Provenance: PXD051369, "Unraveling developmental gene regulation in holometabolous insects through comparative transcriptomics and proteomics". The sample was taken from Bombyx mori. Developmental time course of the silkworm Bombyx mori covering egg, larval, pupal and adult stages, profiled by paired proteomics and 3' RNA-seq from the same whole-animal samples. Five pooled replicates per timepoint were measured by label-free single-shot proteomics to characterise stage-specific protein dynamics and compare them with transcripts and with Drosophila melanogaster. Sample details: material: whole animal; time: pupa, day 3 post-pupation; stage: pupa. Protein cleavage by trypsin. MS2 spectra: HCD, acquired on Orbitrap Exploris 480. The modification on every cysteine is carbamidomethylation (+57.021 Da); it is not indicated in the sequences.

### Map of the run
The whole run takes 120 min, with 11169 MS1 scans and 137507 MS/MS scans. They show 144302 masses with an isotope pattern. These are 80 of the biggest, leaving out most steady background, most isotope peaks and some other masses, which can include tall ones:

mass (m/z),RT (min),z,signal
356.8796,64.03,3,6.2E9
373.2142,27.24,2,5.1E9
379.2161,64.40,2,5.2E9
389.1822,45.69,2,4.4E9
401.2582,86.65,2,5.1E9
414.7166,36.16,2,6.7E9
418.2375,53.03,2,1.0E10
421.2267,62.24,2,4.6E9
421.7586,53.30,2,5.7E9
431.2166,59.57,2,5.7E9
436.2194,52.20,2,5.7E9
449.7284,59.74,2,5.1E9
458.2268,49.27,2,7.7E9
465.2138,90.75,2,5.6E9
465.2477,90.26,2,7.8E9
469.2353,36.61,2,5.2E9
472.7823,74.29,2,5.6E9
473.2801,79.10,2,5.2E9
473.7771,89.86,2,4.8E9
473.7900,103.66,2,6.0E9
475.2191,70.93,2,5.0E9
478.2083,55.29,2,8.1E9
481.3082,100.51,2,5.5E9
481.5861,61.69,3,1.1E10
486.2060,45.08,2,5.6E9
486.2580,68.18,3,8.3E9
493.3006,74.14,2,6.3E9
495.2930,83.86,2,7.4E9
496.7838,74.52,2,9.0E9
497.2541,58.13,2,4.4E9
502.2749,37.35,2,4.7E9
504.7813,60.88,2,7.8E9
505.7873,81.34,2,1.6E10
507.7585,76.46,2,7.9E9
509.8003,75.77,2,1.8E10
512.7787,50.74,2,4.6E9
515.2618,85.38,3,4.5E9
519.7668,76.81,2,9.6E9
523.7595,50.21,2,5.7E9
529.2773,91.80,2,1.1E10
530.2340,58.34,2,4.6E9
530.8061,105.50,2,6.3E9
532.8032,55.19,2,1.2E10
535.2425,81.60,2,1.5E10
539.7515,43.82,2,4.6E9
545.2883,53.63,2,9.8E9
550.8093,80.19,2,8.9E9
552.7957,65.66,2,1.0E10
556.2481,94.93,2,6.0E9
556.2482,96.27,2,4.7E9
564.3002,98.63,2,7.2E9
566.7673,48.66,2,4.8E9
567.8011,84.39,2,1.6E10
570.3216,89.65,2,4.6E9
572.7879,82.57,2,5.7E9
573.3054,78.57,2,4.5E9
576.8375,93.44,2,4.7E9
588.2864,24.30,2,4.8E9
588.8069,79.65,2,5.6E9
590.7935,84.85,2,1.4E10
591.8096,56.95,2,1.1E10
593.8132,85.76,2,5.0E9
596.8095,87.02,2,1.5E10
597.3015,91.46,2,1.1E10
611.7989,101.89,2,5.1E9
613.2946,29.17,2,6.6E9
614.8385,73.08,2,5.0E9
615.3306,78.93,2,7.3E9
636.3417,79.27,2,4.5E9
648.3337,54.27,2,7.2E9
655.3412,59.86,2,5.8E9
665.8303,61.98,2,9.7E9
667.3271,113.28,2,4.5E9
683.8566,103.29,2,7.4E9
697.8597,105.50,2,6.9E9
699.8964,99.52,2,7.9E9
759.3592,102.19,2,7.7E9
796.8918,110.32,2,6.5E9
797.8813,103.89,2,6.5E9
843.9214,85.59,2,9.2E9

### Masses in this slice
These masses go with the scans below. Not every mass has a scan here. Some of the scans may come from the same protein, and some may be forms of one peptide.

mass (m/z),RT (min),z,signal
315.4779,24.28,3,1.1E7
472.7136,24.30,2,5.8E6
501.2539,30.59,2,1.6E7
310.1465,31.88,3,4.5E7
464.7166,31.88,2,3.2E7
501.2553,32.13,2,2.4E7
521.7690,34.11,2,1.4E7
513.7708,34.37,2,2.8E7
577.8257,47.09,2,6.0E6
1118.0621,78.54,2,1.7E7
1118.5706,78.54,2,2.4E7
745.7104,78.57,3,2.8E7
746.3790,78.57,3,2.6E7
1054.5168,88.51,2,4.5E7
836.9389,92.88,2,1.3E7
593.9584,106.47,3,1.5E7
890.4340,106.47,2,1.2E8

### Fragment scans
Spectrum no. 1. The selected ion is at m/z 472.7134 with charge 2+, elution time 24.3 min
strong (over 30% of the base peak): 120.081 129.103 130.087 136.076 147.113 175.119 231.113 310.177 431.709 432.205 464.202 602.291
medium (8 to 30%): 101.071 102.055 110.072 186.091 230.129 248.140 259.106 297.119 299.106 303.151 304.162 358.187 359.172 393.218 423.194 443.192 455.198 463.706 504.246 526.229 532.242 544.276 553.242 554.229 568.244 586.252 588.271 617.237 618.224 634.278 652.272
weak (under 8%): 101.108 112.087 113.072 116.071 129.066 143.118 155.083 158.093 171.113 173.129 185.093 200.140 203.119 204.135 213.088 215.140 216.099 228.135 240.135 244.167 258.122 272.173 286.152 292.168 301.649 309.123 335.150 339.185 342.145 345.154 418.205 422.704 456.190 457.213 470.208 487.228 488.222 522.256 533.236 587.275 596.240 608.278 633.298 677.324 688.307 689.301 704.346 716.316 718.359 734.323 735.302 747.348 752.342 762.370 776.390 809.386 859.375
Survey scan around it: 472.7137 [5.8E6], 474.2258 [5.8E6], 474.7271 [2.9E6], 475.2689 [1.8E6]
Fragment ions: 101.071 a1 | 101.108 K immonium | 102.055 E immonium | 129.103 y1-H2O | 130.087 y1-NH3 | 136.076 Y immonium | 147.113 y1 | 200.140 a2 | 228.135 b2 | 292.168 y2-H2O | 310.177 y2 | 342.145 b3-NH3 | 359.172 b3 | 457.213 y3 | 463.706 precursor-H2O++ | 464.202 precursor-NH3++ | 470.208 b4-H2O | 488.222 b4 | 522.256 y4-CH4SO | 568.244 y4-H2O | 586.252 y4 | 617.237 b5-H2O | 618.224 b5-NH3 | 734.323 b6-CH4SO
Candidate sequences:
* QVMEM(ox)YK, 0.99
Protein: C3H1-type domain-containing protein (A0A8R2GBK4)

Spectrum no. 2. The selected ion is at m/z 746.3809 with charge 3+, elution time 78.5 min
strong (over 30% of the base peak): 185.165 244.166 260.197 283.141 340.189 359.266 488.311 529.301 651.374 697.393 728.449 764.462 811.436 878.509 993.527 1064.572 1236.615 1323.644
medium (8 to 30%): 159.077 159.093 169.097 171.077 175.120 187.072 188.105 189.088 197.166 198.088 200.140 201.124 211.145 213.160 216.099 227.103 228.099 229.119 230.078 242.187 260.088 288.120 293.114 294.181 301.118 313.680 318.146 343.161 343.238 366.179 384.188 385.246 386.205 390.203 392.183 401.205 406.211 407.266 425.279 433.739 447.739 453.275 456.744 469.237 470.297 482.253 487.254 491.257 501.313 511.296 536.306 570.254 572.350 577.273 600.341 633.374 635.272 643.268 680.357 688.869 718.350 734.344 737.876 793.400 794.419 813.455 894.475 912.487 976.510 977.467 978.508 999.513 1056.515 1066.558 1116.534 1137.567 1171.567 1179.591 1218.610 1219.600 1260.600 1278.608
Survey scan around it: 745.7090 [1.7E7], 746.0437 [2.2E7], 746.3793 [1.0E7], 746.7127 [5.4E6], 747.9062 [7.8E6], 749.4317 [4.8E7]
Fragment ions: 159.077 int(TG) | 169.097 int(PA) | 171.077 int(TS-H2O) | 185.165 int(VL-CO) | 187.072 int(GE) | 188.105 int(NT-CO) | 189.088 int(TS) | 198.088 int(NT-H2O) | 201.124 int(EV-CO) | 213.160 int(VL) | 216.099 int(NT) | 227.103 int(EP) | 229.119 int(EV) | 230.078 int(DN) | 242.187 b2 | 260.088 int(SGD) | 260.197 y2 | 283.141 int(PAN) | 288.120 int(TGE) | 293.114 int(YE) | 301.118 int(ADN) | 313.680 b6++ | 340.189 b7-H2O++ | 343.161 int(DNL) | 343.238 b3 | 359.266 y3 | 384.188 int(PANT) | 392.183 int(YEV) | 401.205 int(LTGE) | 447.739 b9-H2O++ | 456.744 b9++ | 470.297 y4-H2O | 488.311 y4 | 491.257 b10-H2O++ | 511.296 b5-H2O | 529.301 b5 | 577.273 b12-H2O++ | 651.374 y5 | 680.357 b7-NH3 | 697.393 b7 | 764.462 y6 | 794.419 b8-NH3 | 811.436 b8 | 878.509 y7 | 894.475 b9-H2O | 912.487 b9 | 976.510 y8-NH3 | 993.527 y8 | 999.513 b10 | 1064.572 y9 | 1171.567 b12 | 1179.591 y10 | 1218.610 y11-H2O | 1219.600 y11-NH3 | 1236.615 y11 | 1323.644 y12
Candidate sequences:
* KLTGEPANTSGDADNLYEVLK at M+2, 0.99
Protein: Calponin-homology (CH) domain-containing protein (101735683, A0A8R2AJV9)

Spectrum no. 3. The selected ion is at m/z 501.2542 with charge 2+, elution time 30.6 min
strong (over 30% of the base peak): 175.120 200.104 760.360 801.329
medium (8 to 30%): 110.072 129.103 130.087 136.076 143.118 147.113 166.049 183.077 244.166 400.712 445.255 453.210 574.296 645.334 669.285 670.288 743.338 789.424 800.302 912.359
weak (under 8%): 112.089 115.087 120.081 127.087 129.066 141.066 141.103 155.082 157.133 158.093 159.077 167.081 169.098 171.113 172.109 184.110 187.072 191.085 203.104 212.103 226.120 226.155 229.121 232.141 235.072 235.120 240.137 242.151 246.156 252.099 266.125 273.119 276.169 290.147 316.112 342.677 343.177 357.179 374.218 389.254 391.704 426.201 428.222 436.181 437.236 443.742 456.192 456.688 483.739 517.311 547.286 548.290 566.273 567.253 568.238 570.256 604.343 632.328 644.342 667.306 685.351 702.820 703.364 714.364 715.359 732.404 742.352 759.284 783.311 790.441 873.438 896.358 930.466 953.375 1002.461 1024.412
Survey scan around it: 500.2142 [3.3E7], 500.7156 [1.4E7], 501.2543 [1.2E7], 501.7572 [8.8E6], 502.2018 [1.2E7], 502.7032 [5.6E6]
Fragment ions: 112.089 R-NH3 immonium | 129.066 b2 | 158.093 y1-NH3 | 175.120 y1 | 242.151 b3 | 246.156 y2 | 357.179 b4 | 374.218 y3 | 445.255 y4 | 574.296 y5 | 645.334 y6 | 742.352 y7-H2O | 743.338 y7-NH3 | 760.360 y7 | 873.438 y8 | 930.466 y9
Candidate sequences:
* AGIN(deam)AEAQAR, 0.99
Protein: Calponin-homology (CH) domain-containing protein (101735683, A0A8R2AJV9)

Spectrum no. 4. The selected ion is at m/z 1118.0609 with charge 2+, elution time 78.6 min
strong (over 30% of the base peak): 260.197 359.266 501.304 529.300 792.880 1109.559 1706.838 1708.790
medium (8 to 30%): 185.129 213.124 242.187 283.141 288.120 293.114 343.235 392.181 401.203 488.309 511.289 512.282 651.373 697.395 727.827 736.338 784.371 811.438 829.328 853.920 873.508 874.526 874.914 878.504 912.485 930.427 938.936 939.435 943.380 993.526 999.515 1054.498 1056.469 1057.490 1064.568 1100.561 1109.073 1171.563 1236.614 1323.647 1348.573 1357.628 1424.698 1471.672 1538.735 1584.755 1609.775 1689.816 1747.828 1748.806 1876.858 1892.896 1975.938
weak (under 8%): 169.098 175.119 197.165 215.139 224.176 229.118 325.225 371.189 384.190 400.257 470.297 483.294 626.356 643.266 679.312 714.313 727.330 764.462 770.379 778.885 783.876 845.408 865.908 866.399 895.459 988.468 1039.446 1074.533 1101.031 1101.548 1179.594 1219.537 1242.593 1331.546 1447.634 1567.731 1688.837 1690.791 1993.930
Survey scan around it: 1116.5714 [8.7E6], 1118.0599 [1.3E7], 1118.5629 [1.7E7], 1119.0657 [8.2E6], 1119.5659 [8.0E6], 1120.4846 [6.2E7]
Fragment ions: 169.098 int(PA) | 215.139 int(LT) | 224.176 b2-H2O | 229.118 int(EV) | 242.187 b2 | 260.197 y2 | 283.141 int(PAN) | 288.120 int(TGE) | 293.114 int(YE) | 325.225 b3-H2O | 343.235 b3 | 359.266 y3 | 384.190 int(PANT) | 392.181 int(YEV) | 400.257 b4 | 401.203 int(LTGE) | 470.297 y4-H2O | 488.309 y4 | 501.304 a5 | 511.289 b5-H2O | 529.300 b5 | 626.356 b6 | 651.373 y5 | 679.312 b14++ | 697.395 b7 | 727.330 b15-H2O++ | 727.827 b15-NH3++ | 736.338 b15++ | 764.462 y6 | 783.876 b16-H2O++ | 784.371 b16-NH3++ | 792.880 b16++ | 811.438 b8 | 845.408 y16-NH3++ | 853.920 y16++ | 865.908 b17-NH3++ | 878.504 y7 | 895.459 b9-NH3 | 912.485 b9 | 930.427 b18-NH3++ | 938.936 b18++ | 939.435 b18++ iso1 | 988.468 b19++ | 993.526 y8 | 999.515 b10 | 1064.568 y9 | 1109.559 precursor-NH3++ | 1171.563 b12 | 1179.594 y10 | 1236.614 y11 | 1242.593 b13 | 1323.647 y12 | 1357.628 b14 | 1424.698 y13 | 1471.672 b15 | 1538.735 y14 | 1567.731 b16-NH3 | 1584.755 b16 | 1609.775 y15 | 1689.816 y16-NH3 | 1706.838 y16 | 1747.828 b17 | 1876.858 b18 | 1892.896 y18 | 1975.938 b19 | 1993.930 y19
Candidate sequences:
* KLTGEPANTSGDADNLYEVLK, 0.99
Protein: Calponin-homology (CH) domain-containing protein (101735683, A0A8R2AJV9)

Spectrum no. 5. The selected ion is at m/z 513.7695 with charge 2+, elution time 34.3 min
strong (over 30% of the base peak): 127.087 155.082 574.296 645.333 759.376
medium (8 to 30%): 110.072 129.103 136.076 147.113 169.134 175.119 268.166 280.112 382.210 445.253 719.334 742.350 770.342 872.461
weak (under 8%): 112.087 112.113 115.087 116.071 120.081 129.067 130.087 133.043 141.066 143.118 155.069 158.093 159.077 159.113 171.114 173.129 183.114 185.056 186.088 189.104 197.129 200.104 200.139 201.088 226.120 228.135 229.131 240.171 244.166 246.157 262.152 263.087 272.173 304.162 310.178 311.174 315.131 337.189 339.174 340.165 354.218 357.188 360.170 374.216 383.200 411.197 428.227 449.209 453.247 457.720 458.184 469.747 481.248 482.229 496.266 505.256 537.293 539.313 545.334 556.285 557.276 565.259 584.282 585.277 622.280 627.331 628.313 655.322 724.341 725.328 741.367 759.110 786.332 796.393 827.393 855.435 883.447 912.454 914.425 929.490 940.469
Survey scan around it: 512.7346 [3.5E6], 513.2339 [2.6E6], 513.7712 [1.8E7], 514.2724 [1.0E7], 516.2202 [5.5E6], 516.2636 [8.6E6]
Against scan 3, this peptide measures about 25.03 Da heavier. Recurring here: scan 3's y1, y2, y3, y4, y5 and y6. Moved by the same mass: scan 3's b4 to 382.210.
Fragment ions: 112.087 R-NH3 immonium | 127.087 a2 | 143.118 int(GI-CO) | 155.082 b2 | 158.093 y1-NH3 | 171.114 int(GI) | 175.119 y1 | 186.088 int(NA) | 200.104 int(AQ) | 200.139 int(IN-CO) | 201.088 int(AE) | 228.135 int(IN) | 229.131 y2-NH3 | 240.171 a3 | 246.157 y2 | 268.166 b3 | 315.131 int(NAE) | 357.188 y3-NH3 | 374.216 y3 | 382.210 b4 | 428.227 y4-NH3 | 445.253 y4 | 453.247 b5 | 505.256 precursor-NH3++ | 556.285 y5-H2O | 565.259 b6-NH3 | 574.296 y5 | 628.313 y6-NH3 | 645.333 y6 | 741.367 y7-H2O | 742.350 y7-NH3 | 759.376 y7 | 855.435 y8-NH3 | 872.461 y8 | 912.454 y9-NH3 | 929.490 y9
Candidate sequences:
* (+26)-AGINAEAQAR, 0.90
Protein: Calponin-homology (CH) domain-containing protein (101735683, A0A8R2AJV9)

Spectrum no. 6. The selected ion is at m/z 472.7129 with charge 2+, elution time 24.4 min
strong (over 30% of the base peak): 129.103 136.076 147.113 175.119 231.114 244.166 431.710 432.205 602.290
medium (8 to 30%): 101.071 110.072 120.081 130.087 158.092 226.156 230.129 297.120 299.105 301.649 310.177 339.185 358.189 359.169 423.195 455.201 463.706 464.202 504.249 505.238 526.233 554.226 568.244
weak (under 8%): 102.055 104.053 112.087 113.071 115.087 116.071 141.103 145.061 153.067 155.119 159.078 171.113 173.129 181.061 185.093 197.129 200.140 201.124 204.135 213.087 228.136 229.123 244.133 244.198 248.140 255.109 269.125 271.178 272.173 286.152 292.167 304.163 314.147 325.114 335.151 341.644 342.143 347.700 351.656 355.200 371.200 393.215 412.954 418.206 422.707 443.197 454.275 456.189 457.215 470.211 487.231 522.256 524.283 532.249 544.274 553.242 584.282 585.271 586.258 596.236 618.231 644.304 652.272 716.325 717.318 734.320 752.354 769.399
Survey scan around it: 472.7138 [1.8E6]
The same precursor as scan 1 and at about the same time. Recurring here: that scan's b2, y1, y2, y3 and y4.
Fragment ions: 101.071 a1 | 102.055 E immonium | 104.053 M immonium | 129.103 y1-H2O | 130.087 y1-NH3 | 136.076 Y immonium | 147.113 y1 | 200.140 a2 | 228.136 b2 | 292.167 y2-H2O | 310.177 y2 | 342.143 b3-NH3 | 393.215 y3-CH4SO | 457.215 y3 | 463.706 precursor-H2O++ | 464.202 precursor-NH3++ | 470.211 b4-H2O | 522.256 y4-CH4SO | 568.244 y4-H2O | 586.258 y4 | 618.231 b5-NH3 | 734.320 b6-CH4SO
Candidate sequences:
* QVMEM(ox)YK, 0.99
Protein: C3H1-type domain-containing protein (A0A8R2GBK4)

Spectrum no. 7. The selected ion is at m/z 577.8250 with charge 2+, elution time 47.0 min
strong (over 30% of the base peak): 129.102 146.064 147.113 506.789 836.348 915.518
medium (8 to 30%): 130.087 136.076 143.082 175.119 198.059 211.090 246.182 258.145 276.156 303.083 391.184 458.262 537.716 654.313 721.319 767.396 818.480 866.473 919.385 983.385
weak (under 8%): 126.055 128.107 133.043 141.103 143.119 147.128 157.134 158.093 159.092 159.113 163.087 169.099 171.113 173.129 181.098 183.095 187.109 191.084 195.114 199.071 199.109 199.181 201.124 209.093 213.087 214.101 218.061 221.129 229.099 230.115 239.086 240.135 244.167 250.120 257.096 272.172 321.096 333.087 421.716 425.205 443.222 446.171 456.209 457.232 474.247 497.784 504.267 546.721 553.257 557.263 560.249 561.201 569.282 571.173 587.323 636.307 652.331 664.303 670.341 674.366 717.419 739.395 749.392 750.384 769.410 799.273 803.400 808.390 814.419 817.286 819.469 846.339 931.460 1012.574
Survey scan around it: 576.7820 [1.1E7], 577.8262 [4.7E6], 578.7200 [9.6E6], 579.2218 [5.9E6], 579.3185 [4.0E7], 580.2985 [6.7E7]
Fragment ions: 129.102 y1-H2O | 130.087 y1-NH3 | 143.082 b2 | 147.113 y1 | 240.135 b3 | 246.182 y2 | 425.205 int(PPTE) | 456.209 int(PTEQ) | 458.262 y8++ | 497.784 y9-H2O++ | 506.789 y9++ | 557.263 int(PTEQT) | 654.313 int(PPTEQT) | 670.341 int(PTEQTL) | 717.419 y6 | 915.518 y8 | 1012.574 y9
Candidate sequences:
* AAPPTEQTLVK, 0.98
Protein: C3H1-type domain-containing protein (A0A8R2GBK4)

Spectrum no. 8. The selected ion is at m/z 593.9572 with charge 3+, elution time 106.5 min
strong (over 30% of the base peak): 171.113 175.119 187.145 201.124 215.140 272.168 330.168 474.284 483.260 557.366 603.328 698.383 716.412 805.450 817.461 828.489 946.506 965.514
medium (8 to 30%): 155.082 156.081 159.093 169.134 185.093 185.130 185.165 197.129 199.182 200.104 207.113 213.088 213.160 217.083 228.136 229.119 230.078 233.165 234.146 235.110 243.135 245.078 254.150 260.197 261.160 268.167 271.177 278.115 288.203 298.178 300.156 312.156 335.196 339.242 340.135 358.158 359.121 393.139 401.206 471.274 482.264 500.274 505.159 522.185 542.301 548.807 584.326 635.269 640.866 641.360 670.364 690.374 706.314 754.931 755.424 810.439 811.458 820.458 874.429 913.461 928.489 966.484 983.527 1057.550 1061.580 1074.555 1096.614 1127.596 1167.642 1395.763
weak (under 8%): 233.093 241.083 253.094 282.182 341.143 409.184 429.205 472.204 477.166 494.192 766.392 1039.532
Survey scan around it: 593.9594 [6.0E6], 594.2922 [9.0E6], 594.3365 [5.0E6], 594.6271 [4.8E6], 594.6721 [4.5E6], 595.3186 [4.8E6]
Fragment ions: 159.093 W immonium | 175.119 y1 | 271.177 y2-NH3 | 278.115 b2 | 288.203 y2 | 359.121 int(NDE) | 393.139 b3 | 472.204 int(NDEI) | 474.284 y3 | 494.192 a4 | 505.159 b4-NH3 | 522.185 b4 | 542.301 int(LEWI) | 603.328 y4 | 635.269 b5 | 706.314 b6 | 716.412 y5 | 817.461 y6 | 928.489 y7-H2O | 946.506 y7 | 1074.555 y8 | 1127.596 y9-H2O
Candidate sequences:
* YNDEIAQETLEWIR, 0.99
Protein: Calponin-homology (CH) domain-containing protein (101735683, A0A8R2AJV9)

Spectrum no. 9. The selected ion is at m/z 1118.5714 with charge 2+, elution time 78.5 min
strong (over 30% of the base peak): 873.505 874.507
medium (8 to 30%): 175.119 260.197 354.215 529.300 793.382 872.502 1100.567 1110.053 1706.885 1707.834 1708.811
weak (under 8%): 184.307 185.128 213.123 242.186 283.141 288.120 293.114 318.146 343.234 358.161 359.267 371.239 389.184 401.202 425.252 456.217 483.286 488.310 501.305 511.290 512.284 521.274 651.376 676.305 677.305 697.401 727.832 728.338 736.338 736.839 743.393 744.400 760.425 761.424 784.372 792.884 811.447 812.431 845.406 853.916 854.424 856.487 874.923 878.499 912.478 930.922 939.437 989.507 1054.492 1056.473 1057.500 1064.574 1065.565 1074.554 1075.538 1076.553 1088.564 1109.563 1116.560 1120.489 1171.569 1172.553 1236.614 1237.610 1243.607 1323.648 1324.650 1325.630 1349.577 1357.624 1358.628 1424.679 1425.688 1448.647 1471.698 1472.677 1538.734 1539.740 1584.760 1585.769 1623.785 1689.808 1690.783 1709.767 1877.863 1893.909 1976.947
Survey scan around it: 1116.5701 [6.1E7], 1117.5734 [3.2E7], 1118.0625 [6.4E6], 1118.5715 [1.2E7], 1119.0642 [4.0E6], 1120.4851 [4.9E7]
Fragment ions: 242.186 b2 | 260.197 y2 | 343.234 b3 | 359.267 y3 | 488.310 y4 | 501.305 a5 | 511.290 b5-H2O | 529.300 b5 | 651.376 y5 | 697.401 b7 | 727.832 b15-NH3++ | 728.338 b15-NH3++ iso1 | 736.338 b15++ | 736.839 b15++ iso1 | 784.372 b16-NH3++ | 792.884 b16++ | 793.382 b16++ iso1 | 845.406 y16-NH3++ | 853.916 y16++ | 854.424 y16++ iso1 | 878.499 y7 | 912.478 b9 | 1064.574 y9 | 1109.563 precursor-NH3++ | 1171.569 b12 | 1236.614 y11 | 1237.610 y11 iso1 | 1323.648 y12 | 1324.650 y12 iso1 | 1357.624 b14 | 1358.628 b14 iso1 | 1424.679 y13 | 1425.688 y13 iso1 | 1538.734 y14 | 1539.740 y14 iso1 | 1584.760 b16 | 1585.769 b16 iso1 | 1689.808 y16-NH3
Candidate sequences:
* KLTGEPANTSGDADNLYEVLK at M+1, 0.90
Protein: Calponin-homology (CH) domain-containing protein (101735683, A0A8R2AJV9)

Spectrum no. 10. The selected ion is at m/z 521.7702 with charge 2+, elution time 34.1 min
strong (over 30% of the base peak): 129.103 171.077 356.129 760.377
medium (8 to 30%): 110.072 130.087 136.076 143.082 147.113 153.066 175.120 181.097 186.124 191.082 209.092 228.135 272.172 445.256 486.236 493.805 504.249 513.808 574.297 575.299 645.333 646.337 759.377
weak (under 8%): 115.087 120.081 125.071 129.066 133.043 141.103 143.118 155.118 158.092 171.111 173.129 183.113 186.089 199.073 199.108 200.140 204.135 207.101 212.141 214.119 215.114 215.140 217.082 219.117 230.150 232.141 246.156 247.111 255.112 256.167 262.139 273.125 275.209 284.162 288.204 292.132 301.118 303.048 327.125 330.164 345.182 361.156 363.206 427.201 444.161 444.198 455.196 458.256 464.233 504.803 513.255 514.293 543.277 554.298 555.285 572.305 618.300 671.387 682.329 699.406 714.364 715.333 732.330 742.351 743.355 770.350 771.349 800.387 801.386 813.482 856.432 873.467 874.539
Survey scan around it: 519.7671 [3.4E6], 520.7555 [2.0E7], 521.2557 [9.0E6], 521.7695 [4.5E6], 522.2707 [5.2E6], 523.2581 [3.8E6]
Against scan 5, this peptide measures about 16.00 Da heavier. Shared peaks include that scan's y1, y2, y4, y5, y6 and y7. Moved by the same mass: scan 5's b2 to 171.077, b3 to 284.162.
Fragment ions: 143.082 a2 | 153.066 b2-H2O | 158.092 y1-NH3 | 171.077 b2 | 175.120 y1 | 246.156 y2 | 256.167 a3 | 284.162 b3 | 445.256 y4 | 513.255 precursor-NH3++ | 574.297 y5 | 645.333 y6 | 742.351 y7-NH3 | 759.377 y7
Candidate sequences:
* (ac)-AGINAEAQAR, 0.80
Protein: Calponin-homology (CH) domain-containing protein (101735683, A0A8R2AJV9), if the peptide is right

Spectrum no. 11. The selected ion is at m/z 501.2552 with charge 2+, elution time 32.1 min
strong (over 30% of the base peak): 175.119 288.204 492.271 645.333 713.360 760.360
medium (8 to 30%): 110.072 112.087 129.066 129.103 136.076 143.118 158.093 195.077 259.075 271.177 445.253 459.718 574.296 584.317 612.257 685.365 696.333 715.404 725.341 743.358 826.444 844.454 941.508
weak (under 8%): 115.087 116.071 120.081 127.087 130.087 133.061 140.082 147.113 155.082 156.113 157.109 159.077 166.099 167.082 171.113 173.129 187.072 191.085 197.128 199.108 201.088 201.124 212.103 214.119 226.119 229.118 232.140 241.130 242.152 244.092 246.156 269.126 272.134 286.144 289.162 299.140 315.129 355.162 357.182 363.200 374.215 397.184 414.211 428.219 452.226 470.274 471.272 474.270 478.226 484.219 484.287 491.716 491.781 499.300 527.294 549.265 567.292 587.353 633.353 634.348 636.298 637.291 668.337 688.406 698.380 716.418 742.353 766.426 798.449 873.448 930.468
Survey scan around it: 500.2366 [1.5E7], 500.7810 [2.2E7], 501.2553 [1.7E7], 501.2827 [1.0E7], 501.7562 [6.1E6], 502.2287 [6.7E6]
Same precursor as scan 3. Shared peaks include scan 3's y2, y3, y4, y5, y6, y7, y8 and y9.
Fragment ions: 112.087 R-NH3 immonium | 129.066 b2 | 157.109 y1-H2O | 158.093 y1-NH3 | 175.119 y1 | 242.152 b3 | 246.156 y2 | 357.182 b4 | 374.215 y3 | 428.219 b5 | 445.253 y4 | 574.296 y5 | 645.333 y6 | 742.353 y7-H2O | 760.360 y7 | 873.448 y8 | 930.468 y9
Candidate sequences:
* AGIN(deam)AEAQAR, 0.99
Protein: Calponin-homology (CH) domain-containing protein (101735683, A0A8R2AJV9)

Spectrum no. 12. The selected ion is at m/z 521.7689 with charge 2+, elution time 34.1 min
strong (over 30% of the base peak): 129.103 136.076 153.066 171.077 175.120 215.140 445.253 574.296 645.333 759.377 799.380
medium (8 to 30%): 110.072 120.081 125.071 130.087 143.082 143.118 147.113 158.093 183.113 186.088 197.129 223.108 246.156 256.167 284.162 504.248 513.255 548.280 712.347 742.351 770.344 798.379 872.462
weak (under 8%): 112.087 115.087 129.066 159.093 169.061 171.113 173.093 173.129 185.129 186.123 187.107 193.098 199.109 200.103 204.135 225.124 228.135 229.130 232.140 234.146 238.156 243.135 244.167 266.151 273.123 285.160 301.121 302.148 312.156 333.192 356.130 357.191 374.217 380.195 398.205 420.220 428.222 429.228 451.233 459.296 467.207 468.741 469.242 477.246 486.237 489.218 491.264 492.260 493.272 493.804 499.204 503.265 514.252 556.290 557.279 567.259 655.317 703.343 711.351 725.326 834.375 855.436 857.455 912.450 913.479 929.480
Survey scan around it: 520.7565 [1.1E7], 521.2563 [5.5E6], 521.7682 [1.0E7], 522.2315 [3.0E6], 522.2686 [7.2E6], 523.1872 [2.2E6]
Against scan 5, the neutral mass is about 16.00 Da heavier. Recurring here: that scan's y2, y3, y4, y5, y6, y7, y8 and y9. Moved by the same mass: scan 5's b2 to 171.077, b3 to 284.162, b4 to 398.205, b5 to 469.242.
Fragment ions: 112.087 R-NH3 immonium | 143.082 a2 | 143.118 int(GI-CO) | 153.066 b2-H2O | 158.093 y1-NH3 | 171.077 b2 | 171.113 int(GI) | 175.120 y1 | 186.088 int(NA) | 200.103 int(AQ) | 228.135 int(IN) | 229.130 y2-NH3 | 246.156 y2 | 256.167 a3 | 266.151 b3-H2O | 284.162 b3 | 357.191 y3-NH3 | 374.217 y3 | 380.195 y7++ | 398.205 b4 | 428.222 y4-NH3 | 445.253 y4 | 451.233 b5-H2O | 469.242 b5 | 513.255 precursor-NH3++ | 556.290 y5-H2O | 574.296 y5 | 645.333 y6 | 742.351 y7-NH3 | 759.377 y7 | 855.436 y8-NH3 | 872.462 y8 | 912.450 y9-NH3 | 929.480 y9
Candidate sequences:
* (ac)-AGINAEAQAR, 0.85
Protein: Calponin-homology (CH) domain-containing protein (101735683, A0A8R2AJV9)

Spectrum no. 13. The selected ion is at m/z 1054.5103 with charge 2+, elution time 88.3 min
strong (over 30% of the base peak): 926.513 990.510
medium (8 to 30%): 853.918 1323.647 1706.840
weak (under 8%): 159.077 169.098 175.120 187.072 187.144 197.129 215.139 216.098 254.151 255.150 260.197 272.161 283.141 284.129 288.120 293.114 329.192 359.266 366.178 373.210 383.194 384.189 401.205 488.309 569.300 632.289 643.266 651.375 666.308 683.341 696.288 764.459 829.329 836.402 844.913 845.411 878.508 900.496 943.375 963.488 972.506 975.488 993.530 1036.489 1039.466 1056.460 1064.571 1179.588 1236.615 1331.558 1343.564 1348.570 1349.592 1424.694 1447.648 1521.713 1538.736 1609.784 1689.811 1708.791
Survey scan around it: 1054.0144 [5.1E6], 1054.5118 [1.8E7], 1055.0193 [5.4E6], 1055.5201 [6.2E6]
Fragment ions: 187.144 a2 | 197.129 b2-H2O | 215.139 b2 | 254.151 b3-H2O | 260.197 y2 | 272.161 b3 | 283.141 int(PAN) | 288.120 int(TGE) | 359.266 y3 | 373.210 a4 | 383.194 b4-H2O | 384.189 int(PANT) | 401.205 b4 | 488.309 y4 | 569.300 b6 | 651.375 y5 | 666.308 b7-NH3 | 683.341 b7 | 764.459 y6 | 844.913 y16-H2O++ | 845.411 y16-NH3++ | 853.918 y16++ | 878.508 y7 | 993.530 y8 | 1064.571 y9 | 1179.588 y10 | 1236.615 y11 | 1323.647 y12 | 1343.564 b14 | 1424.694 y13 | 1521.713 y14-NH3 | 1538.736 y14 | 1609.784 y15 | 1689.811 y16-NH3 | 1706.840 y16
Candidate sequences:
* LTGEPANTSGDADNLYEVLK at M+1, 0.90
Protein: Calponin-homology (CH) domain-containing protein (101735683, A0A8R2AJV9)

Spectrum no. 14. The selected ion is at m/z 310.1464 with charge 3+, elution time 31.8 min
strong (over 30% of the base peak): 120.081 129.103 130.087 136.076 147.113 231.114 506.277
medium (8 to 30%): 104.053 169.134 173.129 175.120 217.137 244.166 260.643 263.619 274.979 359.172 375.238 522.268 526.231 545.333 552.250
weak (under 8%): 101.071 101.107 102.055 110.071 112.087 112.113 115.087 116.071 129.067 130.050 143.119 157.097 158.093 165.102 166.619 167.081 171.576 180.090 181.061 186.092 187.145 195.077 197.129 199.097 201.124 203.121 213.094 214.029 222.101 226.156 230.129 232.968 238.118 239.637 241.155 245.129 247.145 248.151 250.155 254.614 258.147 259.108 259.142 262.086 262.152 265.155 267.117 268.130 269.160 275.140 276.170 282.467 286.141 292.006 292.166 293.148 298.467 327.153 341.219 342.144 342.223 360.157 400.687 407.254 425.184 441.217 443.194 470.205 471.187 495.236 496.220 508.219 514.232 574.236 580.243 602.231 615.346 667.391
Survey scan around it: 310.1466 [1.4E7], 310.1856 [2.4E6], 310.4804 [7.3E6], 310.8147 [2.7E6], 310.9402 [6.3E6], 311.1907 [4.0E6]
Relative to scan 1, the neutral mass is about 15.99 Da lighter. The peaks in common include scan 1's b3 and y1. Shifted by that mass: that scan's y3 to 441.217.
Fragment ions: 101.071 a1 | 101.107 K immonium | 102.055 E immonium | 104.053 M immonium | 129.103 y1-H2O | 130.087 y1-NH3 | 136.076 Y immonium | 147.113 y1 | 292.166 y2-H2O | 293.148 y2-NH3 | 342.144 b3-NH3 | 359.172 b3 | 360.157 int(VME) | 400.687 y6++ | 441.217 y3 | 470.205 b4-H2O | 471.187 b4-NH3 | 552.250 y4-H2O | 602.231 b5-NH3
Candidate sequences:
* QVMEMYK, 0.85
Protein: C3H1-type domain-containing protein (A0A8R2GBK4)

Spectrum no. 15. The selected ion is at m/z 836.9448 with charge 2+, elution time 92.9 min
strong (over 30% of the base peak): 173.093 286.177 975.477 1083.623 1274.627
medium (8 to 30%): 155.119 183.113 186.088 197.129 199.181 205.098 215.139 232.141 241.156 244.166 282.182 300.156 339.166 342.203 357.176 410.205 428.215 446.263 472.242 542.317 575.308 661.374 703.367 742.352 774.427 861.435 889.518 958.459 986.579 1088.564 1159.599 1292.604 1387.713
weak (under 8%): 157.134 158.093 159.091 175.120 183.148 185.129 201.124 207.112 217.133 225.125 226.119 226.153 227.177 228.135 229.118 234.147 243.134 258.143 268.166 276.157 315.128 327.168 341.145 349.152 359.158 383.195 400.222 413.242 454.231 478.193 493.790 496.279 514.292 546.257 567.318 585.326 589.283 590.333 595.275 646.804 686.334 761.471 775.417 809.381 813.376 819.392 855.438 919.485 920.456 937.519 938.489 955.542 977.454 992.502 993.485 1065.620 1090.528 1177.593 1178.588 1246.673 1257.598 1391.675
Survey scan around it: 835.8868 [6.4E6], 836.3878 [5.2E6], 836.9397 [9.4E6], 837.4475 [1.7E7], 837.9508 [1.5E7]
Fragment ions: 173.093 b2 | 258.143 y2-H2O | 268.166 b3-H2O | 276.157 y2 | 286.177 b3 | 300.156 int(LDA) | 342.203 int(LLD) | 413.242 int(ALLD) | 428.215 int(QEGI) | 446.263 y4 | 496.279 b5-H2O | 514.292 b5 | 567.318 b6-H2O | 575.308 y5 | 585.326 b6 | 686.334 y6-NH3 | 703.367 y6 | 861.435 y8 | 958.459 y9-NH3 | 975.477 y9 | 1088.564 y10 | 1159.599 y11 | 1257.598 y12-NH3 | 1274.627 y12 | 1387.713 y13
Candidate sequences:
* TALLDAINSAQEGIEK, 0.99
Protein: C3H1-type domain-containing protein (A0A8R2GBK4)

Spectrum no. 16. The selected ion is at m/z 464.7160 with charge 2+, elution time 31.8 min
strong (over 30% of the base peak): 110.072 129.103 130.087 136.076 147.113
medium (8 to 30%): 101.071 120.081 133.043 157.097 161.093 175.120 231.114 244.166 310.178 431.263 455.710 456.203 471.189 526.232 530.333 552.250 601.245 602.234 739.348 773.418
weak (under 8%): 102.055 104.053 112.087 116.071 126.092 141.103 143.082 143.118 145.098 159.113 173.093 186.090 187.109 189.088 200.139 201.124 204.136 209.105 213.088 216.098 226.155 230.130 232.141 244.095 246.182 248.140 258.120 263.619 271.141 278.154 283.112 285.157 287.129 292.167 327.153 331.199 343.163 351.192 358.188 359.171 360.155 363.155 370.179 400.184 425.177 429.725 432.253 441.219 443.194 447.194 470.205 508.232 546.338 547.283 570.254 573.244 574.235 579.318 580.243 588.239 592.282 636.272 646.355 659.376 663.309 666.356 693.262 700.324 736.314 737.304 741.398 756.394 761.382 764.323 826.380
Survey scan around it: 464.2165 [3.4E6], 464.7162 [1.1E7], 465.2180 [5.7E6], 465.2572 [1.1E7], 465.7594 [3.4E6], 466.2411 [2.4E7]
Against scan 6, the neutral mass is about 15.99 Da lighter. The peaks in common include scan 6's y1 and y2. Moved by the same mass: scan 6's y3 to 441.219.
Fragment ions: 101.071 a1 | 102.055 E immonium | 104.053 M immonium | 129.103 y1-H2O | 130.087 y1-NH3 | 136.076 Y immonium | 147.113 y1 | 200.139 a2 | 292.167 y2-H2O | 310.178 y2 | 441.219 y3 | 455.710 precursor-H2O++ | 456.203 precursor-NH3++ | 470.205 b4-H2O | 471.189 b4-NH3 | 552.250 y4-H2O | 601.245 b5-H2O | 602.234 b5-NH3
Candidate sequences:
* QVMEMYK, 0.98
Protein: C3H1-type domain-containing protein (A0A8R2GBK4)

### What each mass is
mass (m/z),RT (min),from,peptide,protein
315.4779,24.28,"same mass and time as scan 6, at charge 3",QVMEM(ox)YK,C3H1-type domain-containing protein (A0A8R2GBK4)
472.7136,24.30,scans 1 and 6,QVMEM(ox)YK,C3H1-type domain-containing protein (A0A8R2GBK4)
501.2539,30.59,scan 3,AGIN(deam)AEAQAR,Calponin-homology (CH) domain-containing protein (A0A8R2AJV9)
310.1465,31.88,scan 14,QVMEMYK,C3H1-type domain-containing protein (A0A8R2GBK4)
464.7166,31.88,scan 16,QVMEMYK,C3H1-type domain-containing protein (A0A8R2GBK4)
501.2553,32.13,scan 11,AGIN(deam)AEAQAR,Calponin-homology (CH) domain-containing protein (A0A8R2AJV9)
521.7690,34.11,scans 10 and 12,(ac)-AGINAEAQAR,Calponin-homology (CH) domain-containing protein (A0A8R2AJV9)
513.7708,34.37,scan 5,(+26)-AGINAEAQAR,Calponin-homology (CH) domain-containing protein (A0A8R2AJV9)
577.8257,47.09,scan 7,AAPPTEQTLVK,C3H1-type domain-containing protein (A0A8R2GBK4)
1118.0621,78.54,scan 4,KLTGEPANTSGDADNLYEVLK,Calponin-homology (CH) domain-containing protein (A0A8R2AJV9)
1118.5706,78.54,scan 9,KLTGEPANTSGDADNLYEVLK at M+1,Calponin-homology (CH) domain-containing protein (A0A8R2AJV9)
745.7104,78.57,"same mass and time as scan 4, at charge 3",KLTGEPANTSGDADNLYEVLK,Calponin-homology (CH) domain-containing protein (A0A8R2AJV9)
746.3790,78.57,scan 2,KLTGEPANTSGDADNLYEVLK at M+2,Calponin-homology (CH) domain-containing protein (A0A8R2AJV9)
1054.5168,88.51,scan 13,LTGEPANTSGDADNLYEVLK at M+1,Calponin-homology (CH) domain-containing protein (A0A8R2AJV9)
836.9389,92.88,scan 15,TALLDAINSAQEGIEK,C3H1-type domain-containing protein (A0A8R2GBK4)
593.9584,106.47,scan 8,YNDEIAQETLEWIR,Calponin-homology (CH) domain-containing protein (A0A8R2AJV9)
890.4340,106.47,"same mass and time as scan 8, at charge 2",YNDEIAQETLEWIR,Calponin-homology (CH) domain-containing protein (A0A8R2AJV9)

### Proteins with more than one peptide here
- Scans 1, 6, 7, 14, 15 and 16: 3 peptides of C3H1-type domain-containing protein (A0A8R2GBK4). These scans cover residues 121-131, 565-571 and 602-617 of its 891 residues.
- Scans 2, 3, 4, 5, 8, 9, 11, 12 and 13: 4 peptides of Calponin-homology (CH) domain-containing protein (101735683, A0A8R2AJV9). These scans cover residues 9-18 and 23-57 of its 187 residues. Scan 10 may belong here too.